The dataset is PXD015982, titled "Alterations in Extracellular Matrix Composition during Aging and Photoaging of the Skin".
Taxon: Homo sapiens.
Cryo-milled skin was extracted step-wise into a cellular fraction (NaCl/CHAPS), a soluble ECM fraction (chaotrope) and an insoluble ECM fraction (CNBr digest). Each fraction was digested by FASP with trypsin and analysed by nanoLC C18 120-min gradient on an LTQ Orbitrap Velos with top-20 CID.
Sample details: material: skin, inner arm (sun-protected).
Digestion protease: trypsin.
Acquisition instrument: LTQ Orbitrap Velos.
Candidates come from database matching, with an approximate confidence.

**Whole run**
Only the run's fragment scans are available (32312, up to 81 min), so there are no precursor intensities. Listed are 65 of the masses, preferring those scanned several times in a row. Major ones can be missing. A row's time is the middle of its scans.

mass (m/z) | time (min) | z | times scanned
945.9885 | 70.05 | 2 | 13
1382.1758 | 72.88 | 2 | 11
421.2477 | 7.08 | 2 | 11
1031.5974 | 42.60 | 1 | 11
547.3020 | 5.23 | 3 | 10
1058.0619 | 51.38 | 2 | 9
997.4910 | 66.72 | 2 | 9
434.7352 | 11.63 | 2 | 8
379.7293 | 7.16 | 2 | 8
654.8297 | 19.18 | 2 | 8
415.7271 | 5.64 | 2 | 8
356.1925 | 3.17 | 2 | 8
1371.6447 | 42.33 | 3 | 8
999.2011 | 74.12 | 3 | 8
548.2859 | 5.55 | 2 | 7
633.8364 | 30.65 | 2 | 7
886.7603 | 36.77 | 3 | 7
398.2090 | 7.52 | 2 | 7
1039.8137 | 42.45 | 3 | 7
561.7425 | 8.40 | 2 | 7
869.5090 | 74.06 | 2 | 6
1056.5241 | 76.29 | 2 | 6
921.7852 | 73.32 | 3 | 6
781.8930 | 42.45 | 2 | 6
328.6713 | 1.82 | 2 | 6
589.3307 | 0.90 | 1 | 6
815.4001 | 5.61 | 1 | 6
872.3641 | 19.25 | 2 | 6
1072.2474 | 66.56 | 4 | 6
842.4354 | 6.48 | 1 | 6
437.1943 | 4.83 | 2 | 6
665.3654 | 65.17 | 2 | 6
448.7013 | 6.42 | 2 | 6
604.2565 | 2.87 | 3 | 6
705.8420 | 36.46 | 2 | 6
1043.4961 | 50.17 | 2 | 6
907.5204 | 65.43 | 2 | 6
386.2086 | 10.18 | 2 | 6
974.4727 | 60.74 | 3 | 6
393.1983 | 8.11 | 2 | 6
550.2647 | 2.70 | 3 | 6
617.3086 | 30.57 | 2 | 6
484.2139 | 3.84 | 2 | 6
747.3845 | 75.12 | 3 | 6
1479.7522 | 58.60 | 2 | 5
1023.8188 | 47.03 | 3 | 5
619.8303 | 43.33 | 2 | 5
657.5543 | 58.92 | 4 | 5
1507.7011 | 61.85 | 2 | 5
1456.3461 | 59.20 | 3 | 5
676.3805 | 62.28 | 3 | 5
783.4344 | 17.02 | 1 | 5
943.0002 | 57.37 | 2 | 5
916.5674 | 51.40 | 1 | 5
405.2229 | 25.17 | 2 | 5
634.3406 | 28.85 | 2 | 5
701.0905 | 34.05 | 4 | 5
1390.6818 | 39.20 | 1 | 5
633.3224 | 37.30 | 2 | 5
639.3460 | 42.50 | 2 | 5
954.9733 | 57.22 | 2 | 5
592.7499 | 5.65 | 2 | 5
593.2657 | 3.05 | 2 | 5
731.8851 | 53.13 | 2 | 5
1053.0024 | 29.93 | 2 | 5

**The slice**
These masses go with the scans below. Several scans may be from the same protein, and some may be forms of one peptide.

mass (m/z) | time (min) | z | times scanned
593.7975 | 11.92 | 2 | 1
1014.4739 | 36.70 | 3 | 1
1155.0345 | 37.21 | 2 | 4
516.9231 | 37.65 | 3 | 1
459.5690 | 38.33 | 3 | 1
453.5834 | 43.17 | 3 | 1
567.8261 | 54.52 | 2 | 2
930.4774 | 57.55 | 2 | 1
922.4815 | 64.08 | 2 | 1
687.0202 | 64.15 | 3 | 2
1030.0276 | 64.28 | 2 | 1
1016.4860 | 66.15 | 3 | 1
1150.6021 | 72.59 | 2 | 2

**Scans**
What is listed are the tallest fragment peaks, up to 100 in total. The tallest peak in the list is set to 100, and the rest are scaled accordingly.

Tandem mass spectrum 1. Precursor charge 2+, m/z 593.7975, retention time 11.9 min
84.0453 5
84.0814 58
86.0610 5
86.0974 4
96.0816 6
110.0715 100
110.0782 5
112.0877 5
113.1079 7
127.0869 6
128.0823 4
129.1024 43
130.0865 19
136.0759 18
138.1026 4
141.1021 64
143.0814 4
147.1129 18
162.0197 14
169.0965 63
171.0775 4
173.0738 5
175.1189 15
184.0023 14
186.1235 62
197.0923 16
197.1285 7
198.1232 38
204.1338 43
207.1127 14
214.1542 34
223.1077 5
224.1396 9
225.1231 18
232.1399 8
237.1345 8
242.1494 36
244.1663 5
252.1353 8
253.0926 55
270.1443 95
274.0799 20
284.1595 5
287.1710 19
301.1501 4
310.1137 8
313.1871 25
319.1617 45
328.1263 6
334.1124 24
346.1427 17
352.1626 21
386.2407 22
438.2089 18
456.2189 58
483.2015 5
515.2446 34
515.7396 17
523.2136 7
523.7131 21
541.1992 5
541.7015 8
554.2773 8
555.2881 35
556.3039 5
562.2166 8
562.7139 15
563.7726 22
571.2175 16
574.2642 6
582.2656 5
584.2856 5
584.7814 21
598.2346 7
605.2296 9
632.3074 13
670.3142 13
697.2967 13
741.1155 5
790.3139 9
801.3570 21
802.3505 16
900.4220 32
Leading candidate: TK[Carbamidomethyl]VMDVHDGK
Confidence: likely
Competing matches: [Carbamidomethyl]-TKVMDVHDGK - long shot
The fragments leave the site open.
Protein: Keratin, type I cytoskeletal 14 (KRT14, P02533) (or a close relative), if the peptide is right
Fragment assignments (top candidate): y1+ (147.1129) | y2+ (204.1338) | y3+ (319.1617) | y4+ (456.2189) | y5+ (555.2881) | y6+ (670.3142) | y7+ (801.3570) | y8+ (900.4220) | b2+ (287.1710) | b3+ (386.2407) | b5+ (632.3074) | y1-H2O+ (129.1024) | y1-NH3+ (130.0865) | y2-H2O+ (186.1235) | y3-H2O+ (301.1501) | y4-H2O+ (438.2089) | b2-NH3+ (270.1443) | int. HDG (310.1137) | int. VMD (346.1427) | int. DVH (352.1626) | int. MDVH (483.2015) | Imm-K-NH3 (84.0814) | Imm-H (110.0715)

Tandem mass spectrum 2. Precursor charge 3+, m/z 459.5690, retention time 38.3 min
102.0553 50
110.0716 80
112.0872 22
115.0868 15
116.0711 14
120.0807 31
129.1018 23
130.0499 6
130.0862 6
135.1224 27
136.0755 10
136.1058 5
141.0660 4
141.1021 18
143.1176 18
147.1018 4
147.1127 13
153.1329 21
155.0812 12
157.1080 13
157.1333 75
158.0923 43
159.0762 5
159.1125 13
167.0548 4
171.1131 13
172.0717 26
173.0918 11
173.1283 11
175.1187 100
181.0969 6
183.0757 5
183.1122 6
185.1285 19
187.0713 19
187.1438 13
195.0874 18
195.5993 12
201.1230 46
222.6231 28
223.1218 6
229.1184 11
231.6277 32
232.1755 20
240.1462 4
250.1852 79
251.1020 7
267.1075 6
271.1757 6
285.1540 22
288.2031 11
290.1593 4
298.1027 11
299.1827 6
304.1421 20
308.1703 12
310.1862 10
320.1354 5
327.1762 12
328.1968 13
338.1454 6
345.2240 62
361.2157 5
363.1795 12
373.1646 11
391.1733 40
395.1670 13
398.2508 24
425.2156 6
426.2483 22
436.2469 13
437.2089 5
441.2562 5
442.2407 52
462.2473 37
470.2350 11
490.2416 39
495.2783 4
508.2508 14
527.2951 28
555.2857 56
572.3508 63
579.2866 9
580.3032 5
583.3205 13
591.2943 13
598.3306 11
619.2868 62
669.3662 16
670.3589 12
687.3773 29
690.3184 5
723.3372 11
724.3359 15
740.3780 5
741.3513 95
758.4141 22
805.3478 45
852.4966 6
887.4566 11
Leading candidate: RM[Oxidation]SVEADINGLR
Confidence: near certain
Protein: Keratin, type I cytoskeletal 14 (KRT14, P02533) (or a close relative)
Fragment assignments: y1+ (175.1187) | y2+ (288.2031) | y3+ (345.2240) | y5+ (572.3508) | y6+ (687.3773) | y7+ (758.4141) | y8+ (887.4566) | b2+ (304.1421) | b3+ (391.1733) | b4+ (490.2416) | b5+ (619.2868) | b6+ (690.3184) | b7+ (805.3478) | y1-H2O+ (157.1080) | y1-NH3+ (158.0923) | y2-NH3+ (271.1757) | y3-NH3+ (328.1968) | y4-H2O+ (441.2562) | y4-NH3+ (442.2407) | y6-H2O+ (669.3662) | y6-NH3+ (670.3589) | b2-CH4SO+ (240.1462) | b3-CH4SO+ (327.1762) | b3-H2O+ (373.1646) | b4-CH4SO+ (426.2483) | b5-CH4SO+ (555.2857) | b7-CH4SO+ (741.3513) | a3+ (363.1795) | a4+ (462.2473) | a5+ (591.2943) | int. ING (285.1540) | Imm-E (102.0553) | Imm-R-NH3 (112.0872)

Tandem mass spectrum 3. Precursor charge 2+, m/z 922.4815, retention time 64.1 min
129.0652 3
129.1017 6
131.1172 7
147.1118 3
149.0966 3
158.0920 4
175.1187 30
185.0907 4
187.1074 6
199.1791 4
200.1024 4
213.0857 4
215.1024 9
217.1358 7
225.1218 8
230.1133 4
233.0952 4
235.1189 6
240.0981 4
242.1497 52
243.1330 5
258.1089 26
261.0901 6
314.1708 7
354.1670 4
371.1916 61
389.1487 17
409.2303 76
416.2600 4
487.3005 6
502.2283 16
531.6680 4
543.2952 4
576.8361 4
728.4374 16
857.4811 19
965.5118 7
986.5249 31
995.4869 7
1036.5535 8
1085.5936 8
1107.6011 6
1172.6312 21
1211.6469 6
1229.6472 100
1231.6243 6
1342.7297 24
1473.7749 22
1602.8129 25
Leading candidate: IQEMIGSVEEQLAQLR
Confidence: near certain
Protein: Keratin, type I cytoskeletal 14 (KRT14, P02533) (or a close relative)
Fragment assignments: y1+ (175.1187) | y3+ (416.2600) | y4+ (487.3005) | y6+ (728.4374) | y7+ (857.4811) | y8+ (986.5249) | y9+ (1085.5936) | y9++ (543.2952) | y10+ (1172.6312) | y11+ (1229.6472) | y12+ (1342.7297) | y13+ (1473.7749) | y14+ (1602.8129) | b2+ (242.1497) | b3+ (371.1916) | b4+ (502.2283) | y1-NH3+ (158.0920) | y11-H2O+ (1211.6469) | b2-NH3+ (225.1218) | b3-NH3+ (354.1670) | int. SV (187.1074) | int. AQ (200.1024) | int. QE-CO (230.1133) | int. EM-CO (233.0952) | int. QE-H2O (240.0981) | int. QE (258.1089) | int. EM (261.0901) | int. QEM (389.1487)

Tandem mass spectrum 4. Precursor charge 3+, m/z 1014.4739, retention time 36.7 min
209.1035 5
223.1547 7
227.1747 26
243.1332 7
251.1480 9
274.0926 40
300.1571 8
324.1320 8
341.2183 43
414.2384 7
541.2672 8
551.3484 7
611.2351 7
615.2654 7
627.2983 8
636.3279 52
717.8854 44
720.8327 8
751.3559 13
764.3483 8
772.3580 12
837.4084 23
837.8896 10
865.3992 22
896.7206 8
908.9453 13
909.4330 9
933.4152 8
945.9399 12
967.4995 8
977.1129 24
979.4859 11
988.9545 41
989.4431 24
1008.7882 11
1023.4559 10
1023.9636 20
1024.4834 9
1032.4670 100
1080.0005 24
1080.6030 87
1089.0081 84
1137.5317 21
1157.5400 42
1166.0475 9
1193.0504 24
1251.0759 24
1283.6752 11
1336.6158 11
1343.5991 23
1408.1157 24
Leading candidate: LLEGEDAHLSSSQFSSGSQSSRDVTSSSR
Confidence: near certain
Protein: Keratin, type I cytoskeletal 14 (KRT14, P02533) (or a close relative)
Fragment assignments: y6+ (636.3279) | y7+ (751.3559) | y10++ (541.2672) | y14++ (720.8327) | y15++ (764.3483) | y16++ (837.8896) | y19++ (988.9545) | y20++ (1032.4670) | y21++ (1089.0081) | y22++ (1157.5400) | y23++ (1193.0504) | y26++ (1343.5991) | y27++ (1408.1157) | b2+ (227.1747) | b8+ (865.3992) | b20++ (1024.4834) | y13-NH3+ (1336.6158) | y20-H2O++ (1023.4559) | y20-NH3++ (1023.9636) | y21-H2O++ (1080.0005) | b22-NH3++ (1137.5317) | a8+ (837.4084) | precursor-NH3+++ (1008.7882) | int. AH (209.1035) | int. HL-CO (223.1547) | int. LE (243.1332) | int. HL (251.1480) | int. LEG (300.1571) | int. DAH (324.1320)

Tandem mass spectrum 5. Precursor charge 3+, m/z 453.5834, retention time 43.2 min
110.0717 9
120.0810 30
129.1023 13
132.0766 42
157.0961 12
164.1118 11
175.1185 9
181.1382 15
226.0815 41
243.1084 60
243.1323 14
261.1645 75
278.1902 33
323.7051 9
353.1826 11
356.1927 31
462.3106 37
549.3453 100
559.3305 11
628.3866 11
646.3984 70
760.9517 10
Leading candidate: NQLEEVPSALPR[Label:13C(6)]
Confidence: near certain
Protein: Prolargin (PRELP, P51888)
Fragment assignments: y1+ (181.1382) | y2+ (278.1902) | y4+ (462.3106) | y5+ (549.3453) | y6+ (646.3984) | y6++ (323.7051) | b2+ (243.1084) | b3+ (356.1927) | y1-NH3+ (164.1118) | y2-NH3+ (261.1645) | y6-H2O+ (628.3866) | b2-NH3+ (226.0815) | int. LE (243.1323)

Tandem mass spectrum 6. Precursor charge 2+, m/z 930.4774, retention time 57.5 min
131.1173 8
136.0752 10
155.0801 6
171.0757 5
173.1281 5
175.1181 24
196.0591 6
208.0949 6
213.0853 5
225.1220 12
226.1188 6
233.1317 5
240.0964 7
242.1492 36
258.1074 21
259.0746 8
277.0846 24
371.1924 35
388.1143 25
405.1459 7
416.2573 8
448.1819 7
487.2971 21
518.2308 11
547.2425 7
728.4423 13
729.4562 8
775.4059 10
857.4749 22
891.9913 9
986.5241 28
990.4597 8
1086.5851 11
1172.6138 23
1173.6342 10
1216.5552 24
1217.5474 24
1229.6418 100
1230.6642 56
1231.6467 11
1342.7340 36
Against scan 3, the neutral mass is about 15.99 Da heavier. The peaks in common include that scan's y3+, y4+, y6+, y7+, y8+, y10+, y11+ and y12+. Moved by the same mass: scan 3's b4+ to 518.2308.
Leading candidate: IQEM[Oxidation]IGSVEEQLAQLR
Confidence: near certain
Protein: Keratin, type I cytoskeletal 14 (KRT14, P02533) (or a close relative)
Fragment assignments: y1+ (175.1181) | y3+ (416.2573) | y4+ (487.2971) | y6+ (728.4423) | y7+ (857.4749) | y8+ (986.5241) | y10+ (1172.6138) | y11+ (1229.6418) | y12+ (1342.7340) | b2+ (242.1492) | b3+ (371.1924) | b4+ (518.2308) | b2-NH3+ (225.1220) | int. QE-H2O (240.0964) | int. QE (258.1074) | int. EM[Oxidation]-H2O (259.0746) | int. EM[Oxidation] (277.0846) | int. QEM[Oxidation] (405.1459)

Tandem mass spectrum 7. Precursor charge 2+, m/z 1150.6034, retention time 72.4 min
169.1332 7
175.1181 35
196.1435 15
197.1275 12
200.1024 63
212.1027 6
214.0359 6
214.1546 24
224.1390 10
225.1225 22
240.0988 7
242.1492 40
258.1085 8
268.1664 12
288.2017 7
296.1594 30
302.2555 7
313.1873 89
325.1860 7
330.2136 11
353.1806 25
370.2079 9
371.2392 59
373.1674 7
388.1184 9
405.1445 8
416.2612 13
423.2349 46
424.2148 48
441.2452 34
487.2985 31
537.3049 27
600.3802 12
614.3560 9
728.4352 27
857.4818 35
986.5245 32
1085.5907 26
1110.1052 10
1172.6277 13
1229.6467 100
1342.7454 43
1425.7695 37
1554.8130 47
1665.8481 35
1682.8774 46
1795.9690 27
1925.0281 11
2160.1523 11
Against scan 6, the neutral mass is about 440.25 Da heavier. The peaks in common include scan 6's y3+, y4+, y6+, y7+, y8+, y10+, y11+ and y12+.
Leading candidate: QLAQIQEM[Oxidation]IGSVEEQLAQLR
Confidence: near certain
Protein: Keratin, type I cytoskeletal 14 (KRT14, P02533) (or a close relative)
Fragment assignments: y1+ (175.1181) | y2+ (288.2017) | y3+ (416.2612) | y4+ (487.2985) | y5+ (600.3802) | y6+ (728.4352) | y7+ (857.4818) | y8+ (986.5245) | y9+ (1085.5907) | y10+ (1172.6277) | y11+ (1229.6467) | y12+ (1342.7454) | b2+ (242.1492) | b3+ (313.1873) | b4+ (441.2452) | y13-CH4SO+ (1425.7695) | y14-CH4SO+ (1554.8130) | y15-CH4SO+ (1682.8774) | b2-H2O+ (224.1390) | b2-NH3+ (225.1225) | b3-NH3+ (296.1594) | b4-H2O+ (423.2349) | b4-NH3+ (424.2148) | b5-NH3+ (537.3049) | a2+ (214.1546) | int. AQ (200.1024) | int. QE-H2O (240.0988) | int. QE (258.1085) | int. QIQ (370.2079) | int. QEM[Oxidation] (405.1445)

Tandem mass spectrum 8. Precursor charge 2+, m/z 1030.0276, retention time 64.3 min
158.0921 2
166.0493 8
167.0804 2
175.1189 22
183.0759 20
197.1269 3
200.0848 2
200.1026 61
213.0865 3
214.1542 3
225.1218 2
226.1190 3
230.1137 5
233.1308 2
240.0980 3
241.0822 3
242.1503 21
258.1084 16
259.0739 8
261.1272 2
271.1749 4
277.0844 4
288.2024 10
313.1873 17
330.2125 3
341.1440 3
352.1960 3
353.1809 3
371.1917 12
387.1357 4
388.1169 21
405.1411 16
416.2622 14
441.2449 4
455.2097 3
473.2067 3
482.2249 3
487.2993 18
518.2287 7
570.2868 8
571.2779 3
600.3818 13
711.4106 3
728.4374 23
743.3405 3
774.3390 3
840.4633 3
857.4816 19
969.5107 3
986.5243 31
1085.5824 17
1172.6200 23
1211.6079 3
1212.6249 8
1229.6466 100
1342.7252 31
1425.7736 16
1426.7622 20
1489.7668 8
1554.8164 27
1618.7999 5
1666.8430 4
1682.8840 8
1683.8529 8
Compared with scan 6, this peptide measures about 199.10 Da heavier. The peaks in common include scan 6's y3+, y4+, y6+, y7+, y8+, y10+, y11+ and y12+. Moved by the same mass: that scan's b2+ to 441.2449 (b4+ here), b3+ to 570.2868 (b5+ here).
Leading candidate: AQIQEM[Oxidation]IGSVEEQLAQLR
Confidence: near certain
Protein: Keratin, type I cytoskeletal 14 (KRT14, P02533) (or a close relative)
Fragment assignments: y1+ (175.1189) | y2+ (288.2024) | y3+ (416.2622) | y4+ (487.2993) | y5+ (600.3818) | y6+ (728.4374) | y7+ (857.4816) | y8+ (986.5243) | y9+ (1085.5824) | y10+ (1172.6200) | y11+ (1229.6466) | y12+ (1342.7252) | y13+ (1489.7668) | y14+ (1618.7999) | b2+ (200.1026) | b3+ (313.1873) | b4+ (441.2449) | b5+ (570.2868) | y1-NH3+ (158.0921) | y2-NH3+ (271.1749) | y6-NH3+ (711.4106) | y7-NH3+ (840.4633) | y11-NH3+ (1212.6249) | y13-CH4SO+ (1425.7736) | y14-CH4SO+ (1554.8164) | b2-NH3+ (183.0759) | int. QI-CO (214.1542) | int. QE-CO (230.1137) | int. M[Oxidation]I-CO (233.1308) | int. QE-H2O (240.0980) | int. QI (242.1503) | int. QE (258.1084) | int. EM[Oxidation]-H2O (259.0739) | int. M[Oxidation]I (261.1272) | int. EM[Oxidation] (277.0844) | int. IQE-H2O (353.1809) | int. IQE (371.1917) | int. QEM[Oxidation]-H2O (387.1357) | int. QEM[Oxidation] (405.1411) | int. IQEM[Oxidation] (518.2287)

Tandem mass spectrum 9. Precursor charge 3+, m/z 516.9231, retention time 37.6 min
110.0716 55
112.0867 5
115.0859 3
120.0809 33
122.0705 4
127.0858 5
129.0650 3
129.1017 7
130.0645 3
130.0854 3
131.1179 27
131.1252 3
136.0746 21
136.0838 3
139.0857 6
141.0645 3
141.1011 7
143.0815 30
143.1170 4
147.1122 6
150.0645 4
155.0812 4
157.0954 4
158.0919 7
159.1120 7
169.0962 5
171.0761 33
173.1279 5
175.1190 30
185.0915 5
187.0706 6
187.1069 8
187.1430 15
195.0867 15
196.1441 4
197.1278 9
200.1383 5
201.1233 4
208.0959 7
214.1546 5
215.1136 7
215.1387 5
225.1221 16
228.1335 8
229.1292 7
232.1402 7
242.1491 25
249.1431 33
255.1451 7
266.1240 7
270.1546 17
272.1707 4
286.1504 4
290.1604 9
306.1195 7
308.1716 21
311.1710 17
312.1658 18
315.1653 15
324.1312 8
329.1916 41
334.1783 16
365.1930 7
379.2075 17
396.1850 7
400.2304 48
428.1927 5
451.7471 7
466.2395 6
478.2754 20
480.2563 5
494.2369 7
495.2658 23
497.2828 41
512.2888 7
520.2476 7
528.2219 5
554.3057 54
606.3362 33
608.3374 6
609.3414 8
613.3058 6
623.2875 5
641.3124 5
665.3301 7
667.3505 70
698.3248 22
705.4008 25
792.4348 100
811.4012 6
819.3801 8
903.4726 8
Leading candidate: unknown

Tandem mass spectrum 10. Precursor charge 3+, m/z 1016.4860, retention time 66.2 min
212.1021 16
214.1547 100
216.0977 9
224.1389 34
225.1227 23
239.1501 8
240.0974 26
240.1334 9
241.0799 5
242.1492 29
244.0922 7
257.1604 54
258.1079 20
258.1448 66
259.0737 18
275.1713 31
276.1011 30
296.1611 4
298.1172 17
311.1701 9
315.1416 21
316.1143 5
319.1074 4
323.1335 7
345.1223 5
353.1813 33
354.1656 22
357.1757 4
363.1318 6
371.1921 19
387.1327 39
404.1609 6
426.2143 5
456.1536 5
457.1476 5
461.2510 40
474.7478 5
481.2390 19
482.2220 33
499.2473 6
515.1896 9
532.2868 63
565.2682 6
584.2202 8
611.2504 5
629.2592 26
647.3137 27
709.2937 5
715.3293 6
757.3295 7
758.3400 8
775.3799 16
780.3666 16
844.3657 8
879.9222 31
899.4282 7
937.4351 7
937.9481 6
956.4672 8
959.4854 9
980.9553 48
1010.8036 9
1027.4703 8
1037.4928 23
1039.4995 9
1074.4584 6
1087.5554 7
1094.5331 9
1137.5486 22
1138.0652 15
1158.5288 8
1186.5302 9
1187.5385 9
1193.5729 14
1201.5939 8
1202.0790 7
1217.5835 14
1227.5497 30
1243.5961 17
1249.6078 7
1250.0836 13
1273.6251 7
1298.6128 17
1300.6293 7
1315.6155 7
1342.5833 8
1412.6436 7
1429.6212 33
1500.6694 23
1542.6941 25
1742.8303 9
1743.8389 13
Leading candidate: QIEQM[Oxidation]QSLISDAEERGEQALQDAWQK
Confidence: near certain
Protein: Keratin, type II cytoskeletal 1b (KRT77, Q7Z794) (or a close relative)
Fragment assignments: y2+ (275.1713) | y3+ (461.2510) | y4+ (532.2868) | y5+ (647.3137) | y6+ (775.3799) | y8+ (959.4854) | y11+ (1273.6251) | y15++ (879.9222) | y16++ (937.4351) | y18++ (1037.4928) | y20++ (1137.5486) | y21++ (1201.5939) | b2+ (242.1492) | b3+ (371.1921) | b4+ (499.2473) | b9+ (1087.5554) | b17++ (980.9553) | y2-H2O+ (257.1604) | y2-NH3+ (258.1448) | y6-NH3+ (758.3400) | b2-H2O+ (224.1389) | b2-NH3+ (225.1227) | b3-H2O+ (353.1813) | b3-NH3+ (354.1656) | b4-H2O+ (481.2390) | b4-NH3+ (482.2220) | b5-NH3+ (629.2592) | b6-NH3+ (757.3295) | b22-NH3++ (1250.0836) | a2+ (214.1547) | precursor-NH3+++ (1010.8036) | int. QS (216.0977) | int. EQ-H2O (240.0974) | int. QD (244.0922) | int. EQ (258.1079) | int. QM[Oxidation] (276.1011) | int. DAE (316.1143) | int. M[Oxidation]QS-H2O (345.1223) | int. LQD (357.1757) | int. M[Oxidation]QS (363.1318) | int. QM[Oxidation]Q (404.1609)

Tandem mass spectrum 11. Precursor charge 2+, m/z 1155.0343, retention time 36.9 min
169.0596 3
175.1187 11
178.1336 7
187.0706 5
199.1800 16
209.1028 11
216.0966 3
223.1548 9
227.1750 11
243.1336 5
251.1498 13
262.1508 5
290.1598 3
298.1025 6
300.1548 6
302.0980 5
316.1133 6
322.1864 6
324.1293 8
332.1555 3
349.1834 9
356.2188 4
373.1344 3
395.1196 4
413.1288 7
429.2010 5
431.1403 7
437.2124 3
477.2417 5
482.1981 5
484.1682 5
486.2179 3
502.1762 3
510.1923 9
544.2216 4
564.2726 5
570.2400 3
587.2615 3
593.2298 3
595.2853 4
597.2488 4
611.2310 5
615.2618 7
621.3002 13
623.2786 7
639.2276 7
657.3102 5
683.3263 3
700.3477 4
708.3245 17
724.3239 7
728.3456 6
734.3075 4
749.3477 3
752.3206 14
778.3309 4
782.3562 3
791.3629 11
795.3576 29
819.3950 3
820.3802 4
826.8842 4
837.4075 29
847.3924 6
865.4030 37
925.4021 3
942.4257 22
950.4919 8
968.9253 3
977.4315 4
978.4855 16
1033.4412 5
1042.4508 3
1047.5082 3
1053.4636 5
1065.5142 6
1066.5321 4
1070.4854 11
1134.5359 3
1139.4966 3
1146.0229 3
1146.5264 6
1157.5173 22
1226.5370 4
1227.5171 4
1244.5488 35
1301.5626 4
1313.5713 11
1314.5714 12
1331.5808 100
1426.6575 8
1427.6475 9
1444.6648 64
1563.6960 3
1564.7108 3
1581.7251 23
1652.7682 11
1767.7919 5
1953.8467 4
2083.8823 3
Against scan 4, the neutral mass is about 732.35 Da lighter. The peaks in common include that scan's b2+ and b8+. Moved by the same mass, divided by the ion's charge: that scan's y22++ to 791.3629 (y15++ here), y23++ to 826.8842 (y16++ here), y26++ to 977.4315 (y19++ here).
Leading candidate: LLEGEDAHLSSSQFSSGSQSSR
Confidence: near certain
Protein: Keratin, type I cytoskeletal 14 (KRT14, P02533) (or a close relative)
Fragment assignments: y1+ (175.1187) | y2+ (262.1508) | y3+ (349.1834) | y4+ (477.2417) | y5+ (564.2726) | y6+ (621.3002) | y7+ (708.3245) | y8+ (795.3576) | y9+ (942.4257) | y10+ (1070.4854) | y11+ (1157.5173) | y12+ (1244.5488) | y13+ (1331.5808) | y14+ (1444.6648) | y15+ (1581.7251) | y15++ (791.3629) | y16+ (1652.7682) | y16++ (826.8842) | y17+ (1767.7919) | y19+ (1953.8467) | y19++ (977.4315) | b2+ (227.1750) | b3+ (356.2188) | b6+ (657.3102) | b7+ (728.3456) | b8+ (865.4030) | b9+ (978.4855) | b10+ (1065.5142) | y3-NH3+ (332.1555) | y8-NH3+ (778.3309) | y9-NH3+ (925.4021) | y10-NH3+ (1053.4636) | y11-H2O+ (1139.4966) | y12-H2O+ (1226.5370) | y12-NH3+ (1227.5171) | y13-H2O+ (1313.5713) | y14-H2O+ (1426.6575) | y14-NH3+ (1427.6475) | y15-NH3+ (1564.7108) | y15-H2O++ (782.3562) | y19-NH3++ (968.9253) | y20-NH3++ (1033.4412) | b8-H2O+ (847.3924) | b10-H2O+ (1047.5082) | b11-H2O+ (1134.5359) | b14-NH3++ (749.3477) | a2+ (199.1800) | a7+ (700.3477) | a8+ (837.4075) | a9+ (950.4919) | precursor-H2O++ (1146.0229) | precursor-NH3++ (1146.5264) | int. EG-H2O (169.0596) | int. EG (187.0706) | int. AH (209.1028) | int. SQ (216.0966) | int. HL-CO (223.1548) | int. LE (243.1336) | int. HL (251.1498) | int. EGE-H2O (298.1025) | int. LEG (300.1548) | int. GED (302.0980) | int. EGE (316.1133) | int. AHL (322.1864) | int. DAH (324.1293) | int. GEDA (373.1344) | int. LEGE (429.2010) | int. EGED (431.1403) | int. DAHL (437.2124) | y13-H2O+ isotope (1314.5714)

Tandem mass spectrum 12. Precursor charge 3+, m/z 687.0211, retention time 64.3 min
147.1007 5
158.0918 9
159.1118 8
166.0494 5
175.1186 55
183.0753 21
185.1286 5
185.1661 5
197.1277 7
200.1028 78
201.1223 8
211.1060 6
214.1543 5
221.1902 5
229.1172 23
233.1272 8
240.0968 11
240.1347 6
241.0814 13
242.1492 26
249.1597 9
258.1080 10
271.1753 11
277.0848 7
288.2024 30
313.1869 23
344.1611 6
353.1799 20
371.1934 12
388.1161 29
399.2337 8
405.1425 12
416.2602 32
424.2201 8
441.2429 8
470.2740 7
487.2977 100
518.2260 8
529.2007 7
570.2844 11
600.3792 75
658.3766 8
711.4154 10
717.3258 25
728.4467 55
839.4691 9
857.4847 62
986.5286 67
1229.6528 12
The same neutral mass as scan 8, at another charge and at about the same time. The peaks in common include scan 8's y2+, y3+, y4+, y5+, y6+, y7+, y8+ and y11+.
Leading candidate: AQIQEM[Oxidation]IGSVEEQLAQLR
Confidence: near certain
Protein: Keratin, type I cytoskeletal 14 (KRT14, P02533) (or a close relative)
Fragment assignments: y1+ (175.1186) | y2+ (288.2024) | y3+ (416.2602) | y4+ (487.2977) | y5+ (600.3792) | y6+ (728.4467) | y7+ (857.4847) | y8+ (986.5286) | y11+ (1229.6528) | b2+ (200.1028) | b3+ (313.1869) | b4+ (441.2429) | b5+ (570.2844) | b6+ (717.3258) | y1-NH3+ (158.0918) | y2-NH3+ (271.1753) | y3-NH3+ (399.2337) | y4-NH3+ (470.2740) | y6-NH3+ (711.4154) | y7-H2O+ (839.4691) | b2-NH3+ (183.0753) | b4-NH3+ (424.2201) | int. LA (185.1286) | int. VE-CO (201.1223) | int. VE-H2O (211.1060) | int. QI-CO (214.1543) | int. VE (229.1172) | int. QE-H2O (240.0968) | int. QI (242.1492) | int. QE (258.1080) | int. EM[Oxidation] (277.0848) | int. IQE-H2O (353.1799) | int. IQE (371.1934) | int. QEM[Oxidation] (405.1425) | int. IQEM[Oxidation] (518.2260)

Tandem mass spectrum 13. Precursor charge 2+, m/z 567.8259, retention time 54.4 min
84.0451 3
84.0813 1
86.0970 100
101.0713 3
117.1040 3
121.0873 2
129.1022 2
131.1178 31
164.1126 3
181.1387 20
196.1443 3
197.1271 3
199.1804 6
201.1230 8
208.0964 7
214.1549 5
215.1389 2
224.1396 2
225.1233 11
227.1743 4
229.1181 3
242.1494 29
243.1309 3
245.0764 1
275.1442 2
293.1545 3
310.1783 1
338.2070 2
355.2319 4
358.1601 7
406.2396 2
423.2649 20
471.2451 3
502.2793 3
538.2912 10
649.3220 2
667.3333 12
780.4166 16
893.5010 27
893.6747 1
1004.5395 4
Leading candidate: IQIGTQAIER[Label:13C(6)]
Confidence: very likely
Protein: E3 ubiquitin-protein ligase UBR4 (UBR4, Q5T4S7)
Fragment assignments: y1+ (181.1387) | y2+ (310.1783) | y3+ (423.2649) | y7+ (780.4166) | y8+ (893.5010) | b2+ (242.1494) | b3+ (355.2319) | y1-NH3+ (164.1126) | y2-NH3+ (293.1545) | y3-NH3+ (406.2396) | y9-NH3+ (1004.5395) | y9-H2O++ (502.2793) | b2-H2O+ (224.1396) | b2-NH3+ (225.1233) | b3-NH3+ (338.2070) | a2+ (214.1549) | int. IE-CO (215.1389) | int. IE (243.1309) | Imm-E-H2O (84.0451) | Imm-L/I (86.0970) | Imm-Q (101.0713)

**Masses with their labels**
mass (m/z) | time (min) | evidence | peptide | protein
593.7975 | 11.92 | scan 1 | TK[Carbamidomethyl]VMDVHDGK (uncertain) | KRT14 (or a close relative), if the peptide is right
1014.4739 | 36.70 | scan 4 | LLEGEDAHLSSSQFSSGSQSSRDVTSSSR | KRT14 (or a close relative)
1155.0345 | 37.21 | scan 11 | LLEGEDAHLSSSQFSSGSQSSR | KRT14 (or a close relative)
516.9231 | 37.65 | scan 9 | not assigned | -
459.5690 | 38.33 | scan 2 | RM[Oxidation]SVEADINGLR | KRT14 (or a close relative)
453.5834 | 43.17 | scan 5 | NQLEEVPSALPR[Label:13C(6)] | PRELP
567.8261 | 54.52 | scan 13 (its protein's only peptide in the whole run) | IQIGTQAIER[Label:13C(6)] | UBR4 (rests on one peptide)
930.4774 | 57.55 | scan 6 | IQEM[Oxidation]IGSVEEQLAQLR | KRT14 (or a close relative)
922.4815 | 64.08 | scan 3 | IQEMIGSVEEQLAQLR | KRT14 (or a close relative)
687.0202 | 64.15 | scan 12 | AQIQEM[Oxidation]IGSVEEQLAQLR | KRT14 (or a close relative)
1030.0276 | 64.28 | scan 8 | AQIQEM[Oxidation]IGSVEEQLAQLR | KRT14 (or a close relative)
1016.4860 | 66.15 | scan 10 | QIEQM[Oxidation]QSLISDAEERGEQALQDAWQK | KRT77 (or a close relative)
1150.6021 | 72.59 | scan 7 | QLAQIQEM[Oxidation]IGSVEEQLAQLR | KRT14 (or a close relative)

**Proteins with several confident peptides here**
- Scans 2, 3, 4, 6, 7, 8, 11 and 12: 6 peptides of Keratin, type I cytoskeletal 14 (KRT14, P02533). These scans cover residues 211-222, 369-388 and 418-446 of its 472 residues. 1 of the peptides could also come from a close relative. Scan 1 may belong here too.